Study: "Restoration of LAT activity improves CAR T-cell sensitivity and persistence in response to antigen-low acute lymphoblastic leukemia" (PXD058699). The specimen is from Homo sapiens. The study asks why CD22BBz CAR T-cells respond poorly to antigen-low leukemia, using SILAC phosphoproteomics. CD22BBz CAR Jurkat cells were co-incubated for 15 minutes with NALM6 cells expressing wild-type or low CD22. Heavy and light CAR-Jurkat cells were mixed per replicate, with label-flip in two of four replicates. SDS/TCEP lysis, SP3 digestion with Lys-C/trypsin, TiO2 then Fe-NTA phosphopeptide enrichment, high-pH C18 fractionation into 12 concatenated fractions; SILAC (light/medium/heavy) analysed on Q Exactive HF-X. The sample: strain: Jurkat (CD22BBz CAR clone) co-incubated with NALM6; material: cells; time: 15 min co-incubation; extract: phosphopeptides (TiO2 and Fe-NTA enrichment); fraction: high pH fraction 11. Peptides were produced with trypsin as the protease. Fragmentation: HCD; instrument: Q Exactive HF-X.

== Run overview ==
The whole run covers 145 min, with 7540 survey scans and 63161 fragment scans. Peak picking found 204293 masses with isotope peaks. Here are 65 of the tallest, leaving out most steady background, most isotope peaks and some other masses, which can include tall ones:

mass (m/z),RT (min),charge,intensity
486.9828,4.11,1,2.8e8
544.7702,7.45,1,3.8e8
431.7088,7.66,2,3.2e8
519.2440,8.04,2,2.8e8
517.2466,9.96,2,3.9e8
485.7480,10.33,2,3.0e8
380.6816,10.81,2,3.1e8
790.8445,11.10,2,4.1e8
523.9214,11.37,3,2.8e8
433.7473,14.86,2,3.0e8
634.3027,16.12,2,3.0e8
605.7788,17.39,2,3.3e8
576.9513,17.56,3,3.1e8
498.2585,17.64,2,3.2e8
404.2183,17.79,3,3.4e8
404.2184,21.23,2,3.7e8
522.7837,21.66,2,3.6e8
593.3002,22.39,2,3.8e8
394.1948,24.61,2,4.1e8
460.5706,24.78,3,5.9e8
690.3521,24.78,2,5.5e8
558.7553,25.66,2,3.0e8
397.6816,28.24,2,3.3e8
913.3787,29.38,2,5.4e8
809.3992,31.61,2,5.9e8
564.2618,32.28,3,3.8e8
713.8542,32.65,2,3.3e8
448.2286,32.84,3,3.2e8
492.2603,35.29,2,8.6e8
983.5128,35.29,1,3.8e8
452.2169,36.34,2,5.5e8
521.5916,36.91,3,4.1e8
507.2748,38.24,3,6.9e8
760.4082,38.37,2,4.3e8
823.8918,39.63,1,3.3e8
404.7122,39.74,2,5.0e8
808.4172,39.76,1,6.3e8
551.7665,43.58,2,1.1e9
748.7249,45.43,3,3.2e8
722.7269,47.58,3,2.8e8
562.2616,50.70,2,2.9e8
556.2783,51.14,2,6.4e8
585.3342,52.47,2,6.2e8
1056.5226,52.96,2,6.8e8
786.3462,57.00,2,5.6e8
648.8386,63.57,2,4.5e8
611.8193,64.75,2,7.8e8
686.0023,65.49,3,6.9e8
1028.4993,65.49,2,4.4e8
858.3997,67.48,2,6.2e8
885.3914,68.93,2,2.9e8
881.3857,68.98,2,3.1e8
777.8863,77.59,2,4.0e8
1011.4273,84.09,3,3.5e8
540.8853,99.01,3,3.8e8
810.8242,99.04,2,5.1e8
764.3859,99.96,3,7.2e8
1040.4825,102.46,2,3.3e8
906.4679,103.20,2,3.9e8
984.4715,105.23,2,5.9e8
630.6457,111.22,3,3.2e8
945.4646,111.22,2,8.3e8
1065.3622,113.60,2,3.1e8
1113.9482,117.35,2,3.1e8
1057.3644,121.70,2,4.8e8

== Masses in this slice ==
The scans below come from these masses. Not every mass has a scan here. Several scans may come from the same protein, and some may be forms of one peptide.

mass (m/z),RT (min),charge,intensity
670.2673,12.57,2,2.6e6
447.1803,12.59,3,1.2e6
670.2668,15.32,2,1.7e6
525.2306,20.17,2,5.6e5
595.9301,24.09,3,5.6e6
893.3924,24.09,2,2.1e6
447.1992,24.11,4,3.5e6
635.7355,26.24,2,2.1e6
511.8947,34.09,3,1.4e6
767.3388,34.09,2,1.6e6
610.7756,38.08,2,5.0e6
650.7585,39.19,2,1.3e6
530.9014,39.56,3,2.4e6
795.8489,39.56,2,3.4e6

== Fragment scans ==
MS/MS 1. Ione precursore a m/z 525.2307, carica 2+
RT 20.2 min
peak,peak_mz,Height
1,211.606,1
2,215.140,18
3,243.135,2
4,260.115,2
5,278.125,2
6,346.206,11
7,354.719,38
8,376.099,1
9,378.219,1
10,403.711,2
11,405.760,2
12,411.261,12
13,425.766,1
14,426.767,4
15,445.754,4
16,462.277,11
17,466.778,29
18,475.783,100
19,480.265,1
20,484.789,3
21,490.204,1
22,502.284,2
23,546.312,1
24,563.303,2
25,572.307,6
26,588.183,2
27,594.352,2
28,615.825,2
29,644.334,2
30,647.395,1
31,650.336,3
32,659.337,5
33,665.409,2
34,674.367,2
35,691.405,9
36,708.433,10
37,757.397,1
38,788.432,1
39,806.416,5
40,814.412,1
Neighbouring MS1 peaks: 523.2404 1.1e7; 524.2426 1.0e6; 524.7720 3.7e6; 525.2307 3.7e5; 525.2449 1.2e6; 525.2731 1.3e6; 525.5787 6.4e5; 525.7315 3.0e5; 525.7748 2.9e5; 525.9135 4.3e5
Top hit: HGT(+79.97)PDPSPR(+6.02) 70%
Protein: BUD13 homolog (BUD13, Q9BRD0), if the peptide is right
Annotation: 462.277 = y4; 674.367 = y6; 376.099 = b3; 588.183 = b5; 757.397 = y7-98; 814.412 = y8-98; 278.125 = b3-98; 490.204 = b5-98

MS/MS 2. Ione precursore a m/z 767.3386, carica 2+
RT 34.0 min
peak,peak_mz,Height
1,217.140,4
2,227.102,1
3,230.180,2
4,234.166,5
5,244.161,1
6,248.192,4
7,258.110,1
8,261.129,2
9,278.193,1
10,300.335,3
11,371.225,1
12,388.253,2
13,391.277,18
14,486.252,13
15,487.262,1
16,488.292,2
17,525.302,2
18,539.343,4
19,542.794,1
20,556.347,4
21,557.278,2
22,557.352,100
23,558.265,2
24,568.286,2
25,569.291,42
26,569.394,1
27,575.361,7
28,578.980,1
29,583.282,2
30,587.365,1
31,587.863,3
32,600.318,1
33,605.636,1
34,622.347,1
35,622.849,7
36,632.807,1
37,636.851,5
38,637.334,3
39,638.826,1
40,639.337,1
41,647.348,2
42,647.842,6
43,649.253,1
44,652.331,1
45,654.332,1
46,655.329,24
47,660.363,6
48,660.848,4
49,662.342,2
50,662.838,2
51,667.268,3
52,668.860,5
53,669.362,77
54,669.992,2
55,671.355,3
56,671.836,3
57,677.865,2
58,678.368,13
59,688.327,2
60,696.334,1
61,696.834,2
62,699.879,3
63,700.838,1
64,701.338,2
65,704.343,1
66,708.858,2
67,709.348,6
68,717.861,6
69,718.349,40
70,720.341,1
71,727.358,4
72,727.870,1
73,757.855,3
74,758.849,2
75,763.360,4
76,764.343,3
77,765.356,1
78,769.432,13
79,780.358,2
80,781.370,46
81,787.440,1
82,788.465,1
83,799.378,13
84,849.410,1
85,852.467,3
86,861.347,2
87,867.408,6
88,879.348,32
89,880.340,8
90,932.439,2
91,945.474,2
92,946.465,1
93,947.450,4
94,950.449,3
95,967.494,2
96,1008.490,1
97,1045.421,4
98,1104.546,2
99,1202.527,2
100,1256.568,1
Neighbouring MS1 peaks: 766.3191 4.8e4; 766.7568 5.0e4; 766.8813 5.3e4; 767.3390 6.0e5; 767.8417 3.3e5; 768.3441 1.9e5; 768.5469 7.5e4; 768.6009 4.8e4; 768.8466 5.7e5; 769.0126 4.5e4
Top hit: AR(+6.02)HDT(+79.97)PDPS(+79.97)PLR(+6.02) 99%
Protein: BUD13 homolog (BUD13, Q9BRD0)
Annotation: 391.277 = y3; 655.329 = y5; 867.408 = y7; 234.166 = b2; 371.225 = b3; 486.252 = b4; 667.268 = b5; 879.348 = b7; 557.352 = y5-98; 769.432 = y7-98; 950.449 = y8-98; 1202.527 = y10-98; 217.140 = b2-17; 569.291 = b5-98; 649.253 = b5-18; 781.370 = b7-98; 1045.421 = b9-98; 718.349 = parent-98^2

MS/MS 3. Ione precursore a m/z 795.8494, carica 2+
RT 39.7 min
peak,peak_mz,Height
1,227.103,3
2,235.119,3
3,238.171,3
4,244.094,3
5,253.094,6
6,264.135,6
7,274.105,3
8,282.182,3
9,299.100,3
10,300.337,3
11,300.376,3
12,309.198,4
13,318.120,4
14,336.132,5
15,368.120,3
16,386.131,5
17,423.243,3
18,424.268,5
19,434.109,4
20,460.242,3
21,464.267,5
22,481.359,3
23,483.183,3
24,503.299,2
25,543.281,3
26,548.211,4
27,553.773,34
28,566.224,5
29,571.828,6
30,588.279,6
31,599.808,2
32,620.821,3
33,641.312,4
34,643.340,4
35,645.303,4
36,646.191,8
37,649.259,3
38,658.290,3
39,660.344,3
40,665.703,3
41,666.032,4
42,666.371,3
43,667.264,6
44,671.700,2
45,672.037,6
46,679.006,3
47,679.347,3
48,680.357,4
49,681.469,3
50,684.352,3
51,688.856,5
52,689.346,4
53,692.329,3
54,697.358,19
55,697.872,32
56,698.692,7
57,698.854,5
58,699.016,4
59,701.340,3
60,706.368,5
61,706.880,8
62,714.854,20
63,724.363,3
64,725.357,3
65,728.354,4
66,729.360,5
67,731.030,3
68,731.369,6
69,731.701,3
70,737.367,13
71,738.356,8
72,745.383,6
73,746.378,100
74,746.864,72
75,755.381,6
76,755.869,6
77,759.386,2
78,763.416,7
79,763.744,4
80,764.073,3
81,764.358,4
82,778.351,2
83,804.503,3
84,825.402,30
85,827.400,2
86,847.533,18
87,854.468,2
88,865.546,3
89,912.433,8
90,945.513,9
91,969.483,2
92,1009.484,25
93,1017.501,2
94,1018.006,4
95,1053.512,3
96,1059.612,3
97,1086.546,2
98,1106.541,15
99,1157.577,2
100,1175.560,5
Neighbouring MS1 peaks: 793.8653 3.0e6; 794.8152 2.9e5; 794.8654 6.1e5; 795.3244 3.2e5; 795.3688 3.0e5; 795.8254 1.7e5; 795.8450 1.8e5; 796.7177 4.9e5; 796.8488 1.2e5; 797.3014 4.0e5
Top hit: HDT(+79.97)PDPS(+79.97)PLR(+6.02)GAR(+6.02) 50%
Protein: BUD13 homolog (BUD13, Q9BRD0), if the peptide is right
Annotation: 309.198 = y3; 681.469 = y6; 945.513 = y8; 1157.577 = y10; 253.094 = b2; 434.109 = b3; 646.191 = b5; 847.533 = y8-98; 424.268 = y8-98^2; 1059.612 = y10-98; 620.821 = y11-98^2; 336.132 = b3-98; 548.211 = b5-98; 746.864 = parent-98^2

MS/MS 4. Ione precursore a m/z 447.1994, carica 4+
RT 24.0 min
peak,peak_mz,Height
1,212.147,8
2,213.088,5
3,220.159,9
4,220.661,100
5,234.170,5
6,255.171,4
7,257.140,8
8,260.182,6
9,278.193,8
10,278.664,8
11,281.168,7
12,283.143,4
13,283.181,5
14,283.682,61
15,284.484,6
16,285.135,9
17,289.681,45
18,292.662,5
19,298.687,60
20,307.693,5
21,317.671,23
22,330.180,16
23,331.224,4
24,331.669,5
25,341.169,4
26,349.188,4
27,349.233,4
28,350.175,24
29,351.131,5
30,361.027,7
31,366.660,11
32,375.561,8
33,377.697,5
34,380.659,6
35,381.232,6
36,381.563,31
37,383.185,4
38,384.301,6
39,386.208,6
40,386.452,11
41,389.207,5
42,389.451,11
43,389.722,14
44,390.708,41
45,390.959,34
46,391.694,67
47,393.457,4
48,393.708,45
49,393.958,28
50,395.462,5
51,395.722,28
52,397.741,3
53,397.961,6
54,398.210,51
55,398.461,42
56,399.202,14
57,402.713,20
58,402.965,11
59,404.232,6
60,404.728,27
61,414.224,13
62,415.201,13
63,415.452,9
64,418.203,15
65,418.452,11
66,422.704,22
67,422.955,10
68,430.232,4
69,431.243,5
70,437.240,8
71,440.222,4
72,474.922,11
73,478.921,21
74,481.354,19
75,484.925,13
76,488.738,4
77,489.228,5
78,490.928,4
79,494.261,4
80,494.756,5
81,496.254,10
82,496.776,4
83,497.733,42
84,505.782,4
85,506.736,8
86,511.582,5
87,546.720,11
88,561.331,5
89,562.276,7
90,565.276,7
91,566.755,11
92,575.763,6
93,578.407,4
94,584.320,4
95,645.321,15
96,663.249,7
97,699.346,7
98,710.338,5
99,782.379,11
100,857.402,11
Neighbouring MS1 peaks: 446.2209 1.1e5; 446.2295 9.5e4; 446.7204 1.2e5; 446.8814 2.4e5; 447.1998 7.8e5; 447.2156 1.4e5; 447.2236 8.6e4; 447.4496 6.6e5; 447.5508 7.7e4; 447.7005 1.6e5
Top hit: HFR(+6.02)HDT(+79.97)PDSS(+79.97)PR(+6.02)R(+6.02) 95%
Protein: BUD13 homolog (BUD13, Q9BRD0)
Annotation: 220.661 = y3^2; 285.135 = b2; 584.320 = b4; 292.662 = b4^2; 699.346 = b5; 350.175 = b5^2; 546.720 = b8^2; 212.147 = y3-17^2; 255.171 = y4-98^2; 298.687 = y5-98^2; 404.728 = y7-98^2; 430.232 = b3-17; 341.169 = b5-18^2; 782.379 = b6-98; 391.694 = b6-98^2; 440.222 = b7-98^2; 497.733 = b8-98^2; 257.140 = a2; 422.704 = parent-98^4; 422.955 = parent-98^4 13C

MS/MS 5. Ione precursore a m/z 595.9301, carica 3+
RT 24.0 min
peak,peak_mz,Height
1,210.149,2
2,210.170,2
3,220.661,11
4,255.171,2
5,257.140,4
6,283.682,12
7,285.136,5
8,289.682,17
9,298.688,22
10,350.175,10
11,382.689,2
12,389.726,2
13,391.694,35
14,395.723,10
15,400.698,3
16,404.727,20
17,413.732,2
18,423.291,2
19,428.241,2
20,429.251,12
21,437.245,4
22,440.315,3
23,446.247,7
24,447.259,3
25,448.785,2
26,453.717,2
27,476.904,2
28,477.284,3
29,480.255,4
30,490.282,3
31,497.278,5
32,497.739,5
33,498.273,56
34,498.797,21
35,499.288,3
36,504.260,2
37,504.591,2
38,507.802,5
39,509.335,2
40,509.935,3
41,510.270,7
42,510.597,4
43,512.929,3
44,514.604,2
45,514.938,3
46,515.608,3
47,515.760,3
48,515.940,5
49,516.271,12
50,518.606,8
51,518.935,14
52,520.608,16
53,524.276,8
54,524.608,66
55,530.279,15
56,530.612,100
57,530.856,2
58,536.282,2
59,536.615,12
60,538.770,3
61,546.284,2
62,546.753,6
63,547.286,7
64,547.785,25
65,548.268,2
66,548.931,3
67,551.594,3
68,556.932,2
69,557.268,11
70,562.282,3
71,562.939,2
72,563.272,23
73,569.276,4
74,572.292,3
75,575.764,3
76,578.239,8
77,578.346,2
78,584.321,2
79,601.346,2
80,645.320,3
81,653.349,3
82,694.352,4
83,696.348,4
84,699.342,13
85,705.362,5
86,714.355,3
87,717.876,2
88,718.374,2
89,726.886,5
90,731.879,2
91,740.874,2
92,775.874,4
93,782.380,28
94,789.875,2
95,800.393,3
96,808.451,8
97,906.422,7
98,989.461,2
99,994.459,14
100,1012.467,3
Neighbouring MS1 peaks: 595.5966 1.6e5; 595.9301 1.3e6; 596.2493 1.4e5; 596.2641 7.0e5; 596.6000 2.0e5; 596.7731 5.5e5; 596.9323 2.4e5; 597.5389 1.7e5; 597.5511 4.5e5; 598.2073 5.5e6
Same neutral mass as scan 4, in a different charge state and at about the same time. Shared peaks include scan 4's b2, b4, b5, b5^2 and y3^2.
Top hit: HFR(+6.02)HDT(+79.97)PDSS(+79.97)PR(+6.02)R(+6.02) 98%
Protein: BUD13 homolog (BUD13, Q9BRD0)
Annotation: 440.315 = y3; 220.661 = y3^2; 694.352 = y5; 906.422 = y7; 453.717 = y7^2; 285.136 = b2; 447.259 = b3; 584.321 = b4; 699.342 = b5; 350.175 = b5^2; 423.291 = y3-17; 509.335 = y4-98; 255.171 = y4-98^2; 298.688 = y5-98^2; 808.451 = y7-98; 404.727 = y7-98^2; 989.461 = y8-98; 775.874 = y12-98^2; 429.251 = b3-18; 782.380 = b6-98; 391.694 = b6-98^2; 994.459 = b8-98; 497.739 = b8-98^2; 257.140 = a2; 563.272 = parent-98^3; 562.282 = internal FR(+6.02)HD

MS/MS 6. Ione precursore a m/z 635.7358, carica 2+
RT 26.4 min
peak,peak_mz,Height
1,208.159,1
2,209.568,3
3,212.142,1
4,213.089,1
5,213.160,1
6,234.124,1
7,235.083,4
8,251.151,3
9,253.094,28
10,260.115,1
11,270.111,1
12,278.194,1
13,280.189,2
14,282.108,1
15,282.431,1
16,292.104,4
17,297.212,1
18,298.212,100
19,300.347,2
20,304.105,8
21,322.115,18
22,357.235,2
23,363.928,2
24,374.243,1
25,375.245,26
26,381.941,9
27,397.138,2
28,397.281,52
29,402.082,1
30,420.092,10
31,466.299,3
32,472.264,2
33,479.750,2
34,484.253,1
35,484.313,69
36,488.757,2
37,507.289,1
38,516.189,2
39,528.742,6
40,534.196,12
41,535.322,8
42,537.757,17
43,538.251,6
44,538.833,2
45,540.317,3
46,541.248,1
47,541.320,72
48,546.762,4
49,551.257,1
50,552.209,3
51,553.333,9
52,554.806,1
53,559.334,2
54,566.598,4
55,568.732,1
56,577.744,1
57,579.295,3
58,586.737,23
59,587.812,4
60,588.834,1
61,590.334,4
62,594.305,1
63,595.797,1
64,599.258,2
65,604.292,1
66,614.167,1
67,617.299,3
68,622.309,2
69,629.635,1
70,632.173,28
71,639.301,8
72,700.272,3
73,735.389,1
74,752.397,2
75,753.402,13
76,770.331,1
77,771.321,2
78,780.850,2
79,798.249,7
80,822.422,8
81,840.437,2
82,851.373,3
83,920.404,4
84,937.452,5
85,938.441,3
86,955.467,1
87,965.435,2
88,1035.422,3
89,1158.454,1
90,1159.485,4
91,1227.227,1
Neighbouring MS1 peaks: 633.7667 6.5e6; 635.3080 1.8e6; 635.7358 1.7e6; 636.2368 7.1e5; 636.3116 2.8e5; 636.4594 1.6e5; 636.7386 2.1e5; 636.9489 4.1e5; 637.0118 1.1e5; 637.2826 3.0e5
Top hit: HDS(+79.97)PDPS(+79.97)PPR(+6.02) 99%
Protein: BUD13 homolog (BUD13, Q9BRD0)
Annotation: 278.194 = y2; 375.245 = y3; 639.301 = y5; 851.373 = y7; 253.094 = b2; 420.092 = b3; 632.173 = b5; 357.235 = y3-18; 541.320 = y5-98; 753.402 = y7-98; 920.404 = y8-98; 1035.422 = y9-98; 235.083 = b2-18; 322.115 = b3-98; 402.082 = b3-18; 534.196 = b5-98; 614.167 = b5-18; 798.249 = b7-98

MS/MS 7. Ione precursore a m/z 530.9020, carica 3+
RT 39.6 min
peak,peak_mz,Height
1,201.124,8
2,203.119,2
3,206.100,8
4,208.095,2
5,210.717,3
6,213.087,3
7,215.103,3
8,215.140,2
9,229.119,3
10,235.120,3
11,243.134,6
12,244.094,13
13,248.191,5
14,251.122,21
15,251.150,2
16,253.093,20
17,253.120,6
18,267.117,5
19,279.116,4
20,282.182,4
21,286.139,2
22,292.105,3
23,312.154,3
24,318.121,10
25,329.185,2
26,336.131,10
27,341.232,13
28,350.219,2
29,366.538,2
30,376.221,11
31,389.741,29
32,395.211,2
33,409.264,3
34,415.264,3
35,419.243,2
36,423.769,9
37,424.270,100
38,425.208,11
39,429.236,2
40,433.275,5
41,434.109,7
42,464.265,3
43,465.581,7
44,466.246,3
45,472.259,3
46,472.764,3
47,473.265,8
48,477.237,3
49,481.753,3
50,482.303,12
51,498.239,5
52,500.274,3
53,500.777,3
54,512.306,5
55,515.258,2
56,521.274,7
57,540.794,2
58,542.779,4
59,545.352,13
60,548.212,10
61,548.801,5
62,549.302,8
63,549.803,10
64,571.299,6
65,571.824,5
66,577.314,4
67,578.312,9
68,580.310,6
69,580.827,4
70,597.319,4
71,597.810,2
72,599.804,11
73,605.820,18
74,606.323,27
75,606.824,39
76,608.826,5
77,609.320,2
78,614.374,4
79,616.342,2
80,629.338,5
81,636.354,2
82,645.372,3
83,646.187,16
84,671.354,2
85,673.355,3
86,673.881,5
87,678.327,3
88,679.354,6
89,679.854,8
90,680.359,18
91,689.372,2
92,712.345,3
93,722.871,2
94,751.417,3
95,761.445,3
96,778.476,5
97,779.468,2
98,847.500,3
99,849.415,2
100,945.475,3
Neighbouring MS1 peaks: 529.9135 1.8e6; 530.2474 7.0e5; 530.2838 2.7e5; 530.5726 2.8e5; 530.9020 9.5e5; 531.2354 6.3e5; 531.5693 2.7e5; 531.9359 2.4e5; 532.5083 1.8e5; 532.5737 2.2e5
Top hit: HDT(+79.97)PDPS(+79.97)PLR(+6.02)GAR(+6.02) 70%
Protein: BUD13 homolog (BUD13, Q9BRD0), if the peptide is right
Annotation: 341.232 = y6^2; 253.093 = b2; 434.109 = b3; 646.187 = b5; 424.270 = y8-98^2; 678.327 = y12-98^2; 336.131 = b3-98; 548.212 = b5-98; 498.239 = parent-98^3

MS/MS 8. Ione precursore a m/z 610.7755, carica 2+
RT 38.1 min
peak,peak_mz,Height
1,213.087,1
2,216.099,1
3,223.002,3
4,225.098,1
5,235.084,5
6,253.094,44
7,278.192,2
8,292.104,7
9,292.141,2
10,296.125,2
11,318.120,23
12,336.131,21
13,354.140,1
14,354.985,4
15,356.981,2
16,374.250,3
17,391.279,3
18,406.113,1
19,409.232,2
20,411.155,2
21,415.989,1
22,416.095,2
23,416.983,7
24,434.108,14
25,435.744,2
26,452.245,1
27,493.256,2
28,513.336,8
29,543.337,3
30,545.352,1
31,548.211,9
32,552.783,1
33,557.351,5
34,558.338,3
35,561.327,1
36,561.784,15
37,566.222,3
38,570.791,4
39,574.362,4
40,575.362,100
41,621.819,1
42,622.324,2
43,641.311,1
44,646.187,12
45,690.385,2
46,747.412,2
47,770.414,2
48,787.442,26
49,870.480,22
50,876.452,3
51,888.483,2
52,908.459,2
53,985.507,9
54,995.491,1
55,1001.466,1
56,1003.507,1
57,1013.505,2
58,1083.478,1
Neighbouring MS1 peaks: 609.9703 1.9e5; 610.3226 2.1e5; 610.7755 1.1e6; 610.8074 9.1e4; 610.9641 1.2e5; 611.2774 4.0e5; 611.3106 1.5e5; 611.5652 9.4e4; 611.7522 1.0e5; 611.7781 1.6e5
Top hit: HDT(+79.97)PDPSPLR(+6.02) 99%
Protein: BUD13 homolog (BUD13, Q9BRD0)
Annotation: 391.279 = y3; 575.362 = y5; 690.385 = y6; 787.442 = y7; 1083.478 = y9; 253.094 = b2; 434.108 = b3; 646.187 = b5; 374.250 = y3-17; 557.351 = y5-18; 558.338 = y5-17; 770.414 = y7-17; 870.480 = y8-98; 435.744 = y8-98^2; 985.507 = y9-98; 493.256 = y9-98^2; 235.084 = b2-18; 336.131 = b3-98; 416.095 = b3-18; 548.211 = b5-98; 225.098 = a2; 406.113 = a3; 561.784 = parent-98^2; 213.087 = internal PD

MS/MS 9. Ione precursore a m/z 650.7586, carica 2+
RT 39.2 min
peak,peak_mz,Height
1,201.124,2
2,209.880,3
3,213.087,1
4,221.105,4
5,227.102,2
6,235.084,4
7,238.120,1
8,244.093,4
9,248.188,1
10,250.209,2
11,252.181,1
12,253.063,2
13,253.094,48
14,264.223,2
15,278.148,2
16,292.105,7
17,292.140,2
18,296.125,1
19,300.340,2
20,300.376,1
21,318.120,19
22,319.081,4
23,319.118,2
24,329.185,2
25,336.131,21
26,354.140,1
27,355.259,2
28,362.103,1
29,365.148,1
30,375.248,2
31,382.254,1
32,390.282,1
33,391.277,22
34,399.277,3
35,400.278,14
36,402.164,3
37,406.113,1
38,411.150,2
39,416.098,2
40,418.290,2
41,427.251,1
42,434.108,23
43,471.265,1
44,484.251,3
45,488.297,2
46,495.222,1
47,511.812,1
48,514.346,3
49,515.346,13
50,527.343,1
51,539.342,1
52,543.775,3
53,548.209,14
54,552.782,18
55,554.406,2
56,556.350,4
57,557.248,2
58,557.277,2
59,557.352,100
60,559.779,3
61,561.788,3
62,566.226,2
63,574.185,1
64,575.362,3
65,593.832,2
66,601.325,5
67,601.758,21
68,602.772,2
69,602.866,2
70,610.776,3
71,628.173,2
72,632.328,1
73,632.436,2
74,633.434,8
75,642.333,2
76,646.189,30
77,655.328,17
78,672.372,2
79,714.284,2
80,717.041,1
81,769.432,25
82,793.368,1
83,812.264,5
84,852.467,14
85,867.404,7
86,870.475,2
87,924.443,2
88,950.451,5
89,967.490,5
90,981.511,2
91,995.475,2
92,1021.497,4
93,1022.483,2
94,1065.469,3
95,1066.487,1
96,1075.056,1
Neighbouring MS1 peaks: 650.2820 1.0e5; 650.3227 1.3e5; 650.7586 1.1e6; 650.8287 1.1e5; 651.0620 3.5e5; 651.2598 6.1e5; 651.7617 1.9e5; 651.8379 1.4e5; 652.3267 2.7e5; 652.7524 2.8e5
Compared with scan 8, the neutral mass is about 79.97 Da heavier. The peaks in common include scan 8's b2, b3, b5 and y3. Moved by the same mass: that scan's y5 to 655.328, y7 to 867.404.
Top hit: HDT(+79.97)PDPS(+79.97)PLR(+6.02) 99%
Protein: BUD13 homolog (BUD13, Q9BRD0)
Annotation: 391.277 = y3; 655.328 = y5; 867.404 = y7; 253.094 = b2; 434.108 = b3; 646.189 = b5; 557.352 = y5-98; 672.372 = y6-98; 769.432 = y7-98; 950.451 = y8-98; 1065.469 = y9-98; 235.084 = b2-18; 336.131 = b3-98; 416.098 = b3-18; 548.209 = b5-98; 628.173 = b5-18; 812.264 = b7-98; 406.113 = a3; 213.087 = internal PD

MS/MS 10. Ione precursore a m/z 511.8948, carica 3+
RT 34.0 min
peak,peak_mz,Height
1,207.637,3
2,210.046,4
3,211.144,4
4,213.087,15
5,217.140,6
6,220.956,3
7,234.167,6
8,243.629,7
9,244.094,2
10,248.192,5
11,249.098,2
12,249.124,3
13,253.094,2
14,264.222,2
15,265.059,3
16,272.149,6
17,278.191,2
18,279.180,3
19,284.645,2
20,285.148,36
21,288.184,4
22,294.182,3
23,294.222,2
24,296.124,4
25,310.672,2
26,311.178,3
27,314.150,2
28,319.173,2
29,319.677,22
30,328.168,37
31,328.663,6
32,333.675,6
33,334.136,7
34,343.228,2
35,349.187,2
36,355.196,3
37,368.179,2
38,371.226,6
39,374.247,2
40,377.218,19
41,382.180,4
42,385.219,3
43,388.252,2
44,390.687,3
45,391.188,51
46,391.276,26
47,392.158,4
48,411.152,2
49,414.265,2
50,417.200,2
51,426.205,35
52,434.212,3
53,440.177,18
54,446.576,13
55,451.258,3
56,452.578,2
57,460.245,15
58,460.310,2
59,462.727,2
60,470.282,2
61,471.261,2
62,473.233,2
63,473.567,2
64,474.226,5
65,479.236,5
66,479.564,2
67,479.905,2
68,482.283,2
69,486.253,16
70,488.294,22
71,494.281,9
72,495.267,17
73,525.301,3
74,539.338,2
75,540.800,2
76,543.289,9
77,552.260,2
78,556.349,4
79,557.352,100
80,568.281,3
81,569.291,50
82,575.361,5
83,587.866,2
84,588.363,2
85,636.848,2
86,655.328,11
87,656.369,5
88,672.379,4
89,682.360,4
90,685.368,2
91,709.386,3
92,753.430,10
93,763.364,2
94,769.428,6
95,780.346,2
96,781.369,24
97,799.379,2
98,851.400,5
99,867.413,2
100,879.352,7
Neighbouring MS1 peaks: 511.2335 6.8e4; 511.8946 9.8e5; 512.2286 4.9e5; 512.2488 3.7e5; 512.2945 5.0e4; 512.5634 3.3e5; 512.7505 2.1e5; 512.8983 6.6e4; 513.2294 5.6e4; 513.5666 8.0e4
The same neutral mass as scan 2, at another charge and at about the same time. The peaks in common include scan 2's b2, b3, b4, b7, y3, y5 and y7.
Top hit: AR(+6.02)HDT(+79.97)PDPS(+79.97)PLR(+6.02) 99%
Protein: BUD13 homolog (BUD13, Q9BRD0)
Annotation: 294.222 = y2; 391.276 = y3; 655.328 = y5; 328.168 = y5^2; 867.413 = y7; 434.212 = y7^2; 234.167 = b2; 371.226 = b3; 486.253 = b4; 243.629 = b4^2; 334.136 = b5^2; 879.352 = b7; 440.177 = b7^2; 374.247 = y3-17; 557.352 = y5-98; 279.180 = y5-98^2; 672.379 = y6-98; 769.428 = y7-98; 385.219 = y7-98^2; 217.140 = b2-17; 569.291 = b5-98; 285.148 = b5-98^2; 333.675 = b6-98^2; 781.369 = b7-98; 391.188 = b7-98^2; 343.228 = a3; 479.236 = parent-98^3; 211.144 = internal PL; 213.087 = internal PD; 253.094 = internal HD; 265.059 = internal PS(+79.97)

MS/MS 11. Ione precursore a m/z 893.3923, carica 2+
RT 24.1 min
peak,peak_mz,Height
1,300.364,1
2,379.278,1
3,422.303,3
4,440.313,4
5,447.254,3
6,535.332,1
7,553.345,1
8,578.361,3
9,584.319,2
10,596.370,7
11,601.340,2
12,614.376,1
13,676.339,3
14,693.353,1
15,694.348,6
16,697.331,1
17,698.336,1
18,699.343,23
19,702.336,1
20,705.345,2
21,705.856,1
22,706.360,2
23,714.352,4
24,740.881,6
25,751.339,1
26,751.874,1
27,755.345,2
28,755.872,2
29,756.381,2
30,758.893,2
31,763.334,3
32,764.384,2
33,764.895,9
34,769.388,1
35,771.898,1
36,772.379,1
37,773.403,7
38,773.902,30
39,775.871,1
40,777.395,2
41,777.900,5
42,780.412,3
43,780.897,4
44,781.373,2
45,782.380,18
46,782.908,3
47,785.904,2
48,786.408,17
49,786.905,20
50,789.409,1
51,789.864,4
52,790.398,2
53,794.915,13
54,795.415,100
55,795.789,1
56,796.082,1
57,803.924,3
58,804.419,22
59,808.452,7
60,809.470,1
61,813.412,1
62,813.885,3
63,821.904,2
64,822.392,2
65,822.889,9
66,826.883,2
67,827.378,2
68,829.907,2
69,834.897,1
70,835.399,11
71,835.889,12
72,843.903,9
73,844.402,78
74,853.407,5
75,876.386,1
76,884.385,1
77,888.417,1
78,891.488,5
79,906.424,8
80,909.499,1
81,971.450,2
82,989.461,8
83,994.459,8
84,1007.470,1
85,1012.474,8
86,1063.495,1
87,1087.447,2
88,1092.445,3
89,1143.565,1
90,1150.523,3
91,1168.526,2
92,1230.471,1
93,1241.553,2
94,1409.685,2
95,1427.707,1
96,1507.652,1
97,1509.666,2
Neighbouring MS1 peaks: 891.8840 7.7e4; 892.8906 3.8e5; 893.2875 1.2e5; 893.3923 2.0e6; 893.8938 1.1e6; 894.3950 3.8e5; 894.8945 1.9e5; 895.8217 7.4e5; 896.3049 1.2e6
Same neutral mass as scan 5, at another charge and at about the same time. The peaks in common include scan 5's b3, b4, b5, y3, y5 and y7.
Top hit: HFR(+6.02)HDT(+79.97)PDSS(+79.97)PR(+6.02)R(+6.02) 85%; alternatively HFR(+6.02)HDT(+79.97)PDS(+79.97)SPR(+6.02)R(+6.02) 10%
Same sequence; the site is what is uncertain.
Protein: BUD13 homolog (BUD13, Q9BRD0)
Annotation (first sequence): 440.313 = y3; 694.348 = y5; 906.424 = y7; 1087.447 = y8; 751.339 = y11^2; 447.254 = b3; 584.319 = b4; 699.343 = b5; 1092.445 = b8; 422.303 = y3-18; 596.370 = y5-98; 676.339 = y5-18; 808.452 = y7-98; 888.417 = y7-18; 989.461 = y8-98; 1241.553 = y10-98; 702.336 = y11-98^2; 775.871 = y12-98^2; 782.380 = b6-98; 994.459 = b8-98; 1507.652 = b12-98; 844.402 = parent-98^2; 884.385 = parent-18^2

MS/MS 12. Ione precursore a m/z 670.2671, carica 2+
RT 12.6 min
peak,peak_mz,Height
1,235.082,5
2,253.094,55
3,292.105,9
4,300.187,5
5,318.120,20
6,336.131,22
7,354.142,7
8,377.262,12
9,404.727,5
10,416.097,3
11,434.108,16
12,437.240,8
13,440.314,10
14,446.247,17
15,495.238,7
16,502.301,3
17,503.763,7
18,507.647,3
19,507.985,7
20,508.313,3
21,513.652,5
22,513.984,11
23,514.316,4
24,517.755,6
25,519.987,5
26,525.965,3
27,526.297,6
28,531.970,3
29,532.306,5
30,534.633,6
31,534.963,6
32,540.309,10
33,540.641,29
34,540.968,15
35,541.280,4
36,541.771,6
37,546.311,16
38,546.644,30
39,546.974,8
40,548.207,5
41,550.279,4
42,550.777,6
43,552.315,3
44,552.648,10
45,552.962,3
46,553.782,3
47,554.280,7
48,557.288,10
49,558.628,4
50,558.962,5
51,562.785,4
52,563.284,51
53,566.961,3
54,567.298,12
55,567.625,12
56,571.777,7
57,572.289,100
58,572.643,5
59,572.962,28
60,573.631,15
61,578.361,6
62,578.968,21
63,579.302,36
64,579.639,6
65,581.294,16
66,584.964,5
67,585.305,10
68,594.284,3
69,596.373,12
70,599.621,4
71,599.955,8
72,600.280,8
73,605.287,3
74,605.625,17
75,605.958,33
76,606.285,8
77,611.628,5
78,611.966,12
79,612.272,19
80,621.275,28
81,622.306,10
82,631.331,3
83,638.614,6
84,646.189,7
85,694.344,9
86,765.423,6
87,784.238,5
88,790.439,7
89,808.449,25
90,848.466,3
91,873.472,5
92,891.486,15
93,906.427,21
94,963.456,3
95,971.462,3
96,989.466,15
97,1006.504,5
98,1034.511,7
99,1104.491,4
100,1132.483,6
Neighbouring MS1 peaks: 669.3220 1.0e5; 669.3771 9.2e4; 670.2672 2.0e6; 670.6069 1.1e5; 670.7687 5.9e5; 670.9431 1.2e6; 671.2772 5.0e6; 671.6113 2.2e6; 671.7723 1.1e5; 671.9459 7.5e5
Against scan 5, the neutral mass is about 446.25 Da lighter. Shared peaks include that scan's y3, y5 and y7. Moved by the same mass: that scan's b5 to 253.094 (b2 here).
Top hit: HDT(+79.97)PDSS(+79.97)PR(+6.02)R(+6.02) 85%; alternatively HDT(+79.97)PDS(+79.97)SPR(+6.02)R(+6.02) 15%
Same sequence; the site is what is uncertain.
Protein: BUD13 homolog (BUD13, Q9BRD0)
Annotation (first sequence): 440.314 = y3; 694.344 = y5; 906.427 = y7; 253.094 = b2; 434.108 = b3; 646.189 = b5; 596.373 = y5-98; 808.449 = y7-98; 404.727 = y7-98^2; 989.466 = y8-98; 495.238 = y8-98^2; 1104.491 = y9-98; 235.082 = b2-18; 336.131 = b3-98; 416.097 = b3-18; 548.207 = b5-98; 621.275 = parent-98^2

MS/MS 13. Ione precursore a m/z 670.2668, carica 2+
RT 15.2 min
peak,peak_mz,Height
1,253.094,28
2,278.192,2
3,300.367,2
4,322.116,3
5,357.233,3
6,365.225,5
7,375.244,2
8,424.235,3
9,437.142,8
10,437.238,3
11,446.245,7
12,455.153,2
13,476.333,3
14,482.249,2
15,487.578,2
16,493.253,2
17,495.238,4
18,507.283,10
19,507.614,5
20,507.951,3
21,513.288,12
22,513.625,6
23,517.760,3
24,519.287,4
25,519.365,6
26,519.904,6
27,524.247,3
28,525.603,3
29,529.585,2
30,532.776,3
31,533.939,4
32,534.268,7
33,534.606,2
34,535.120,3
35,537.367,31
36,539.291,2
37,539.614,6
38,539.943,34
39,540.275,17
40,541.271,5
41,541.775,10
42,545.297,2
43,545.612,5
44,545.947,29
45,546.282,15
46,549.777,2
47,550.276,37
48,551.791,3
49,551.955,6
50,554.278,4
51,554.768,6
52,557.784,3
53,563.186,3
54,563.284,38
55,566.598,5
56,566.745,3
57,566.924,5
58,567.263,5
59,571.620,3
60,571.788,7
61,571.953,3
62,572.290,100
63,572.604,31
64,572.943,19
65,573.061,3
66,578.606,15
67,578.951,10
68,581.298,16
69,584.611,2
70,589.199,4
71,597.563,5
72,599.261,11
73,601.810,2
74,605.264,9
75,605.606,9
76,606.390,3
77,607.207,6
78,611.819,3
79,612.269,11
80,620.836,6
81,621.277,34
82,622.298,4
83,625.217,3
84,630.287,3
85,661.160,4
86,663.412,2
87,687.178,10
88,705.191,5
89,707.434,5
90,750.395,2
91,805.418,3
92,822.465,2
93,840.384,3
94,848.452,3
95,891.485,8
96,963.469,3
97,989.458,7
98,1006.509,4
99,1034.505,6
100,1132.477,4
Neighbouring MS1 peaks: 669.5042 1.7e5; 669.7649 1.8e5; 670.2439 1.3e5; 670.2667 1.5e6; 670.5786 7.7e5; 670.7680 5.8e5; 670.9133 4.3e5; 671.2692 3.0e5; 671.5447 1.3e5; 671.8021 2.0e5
Top hit: HDS(+79.97)DTS(+79.97)PPR(+6.02)R(+6.02) 60%
Protein: BUD13 homolog (BUD13, Q9BRD0), if the peptide is right
Annotation: 537.367 = y4; 805.418 = y6; 253.094 = b2; 535.120 = b4; 606.390 = y5-98; 707.434 = y6-98; 822.465 = y7-98; 989.458 = y8-98; 495.238 = y8-98^2; 322.116 = b3-98; 437.142 = b4-98; 705.191 = b6-98; 621.277 = parent-98^2

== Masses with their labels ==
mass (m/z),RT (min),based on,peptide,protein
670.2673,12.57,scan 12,HDT(+79.97)PDSS(+79.97)PR(+6.02)R(+6.02) (site uncertain),BUD13
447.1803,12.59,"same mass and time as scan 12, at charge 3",HDT(+79.97)PDSS(+79.97)PR(+6.02)R(+6.02) (site uncertain),BUD13
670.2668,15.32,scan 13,HDS(+79.97)DTS(+79.97)PPR(+6.02)R(+6.02) (uncertain),"BUD13, if the peptide is right"
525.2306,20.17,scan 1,HGT(+79.97)PDPSPR(+6.02) (uncertain),"BUD13, if the peptide is right"
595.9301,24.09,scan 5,HFR(+6.02)HDT(+79.97)PDSS(+79.97)PR(+6.02)R(+6.02),BUD13
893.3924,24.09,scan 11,HFR(+6.02)HDT(+79.97)PDSS(+79.97)PR(+6.02)R(+6.02) (site uncertain),BUD13
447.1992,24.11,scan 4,HFR(+6.02)HDT(+79.97)PDSS(+79.97)PR(+6.02)R(+6.02),BUD13
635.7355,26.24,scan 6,HDS(+79.97)PDPS(+79.97)PPR(+6.02),BUD13
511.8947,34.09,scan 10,AR(+6.02)HDT(+79.97)PDPS(+79.97)PLR(+6.02),BUD13
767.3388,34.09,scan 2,AR(+6.02)HDT(+79.97)PDPS(+79.97)PLR(+6.02),BUD13
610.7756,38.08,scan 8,HDT(+79.97)PDPSPLR(+6.02),BUD13
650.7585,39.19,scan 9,HDT(+79.97)PDPS(+79.97)PLR(+6.02),BUD13
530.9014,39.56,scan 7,HDT(+79.97)PDPS(+79.97)PLR(+6.02)GAR(+6.02) (uncertain),"BUD13, if the peptide is right"
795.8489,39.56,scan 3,HDT(+79.97)PDPS(+79.97)PLR(+6.02)GAR(+6.02) (only a guess),"BUD13, if the peptide is right"

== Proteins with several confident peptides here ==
- Scans 2, 4, 5, 6, 8, 9, 10, 11 and 12: 5 peptides of BUD13 homolog (BUD13, Q9BRD0). These scans cover residues 118-130, 155-166 and 195-204 of its 619 residues. Scans 1, 3, 7 and 13 may belong here too.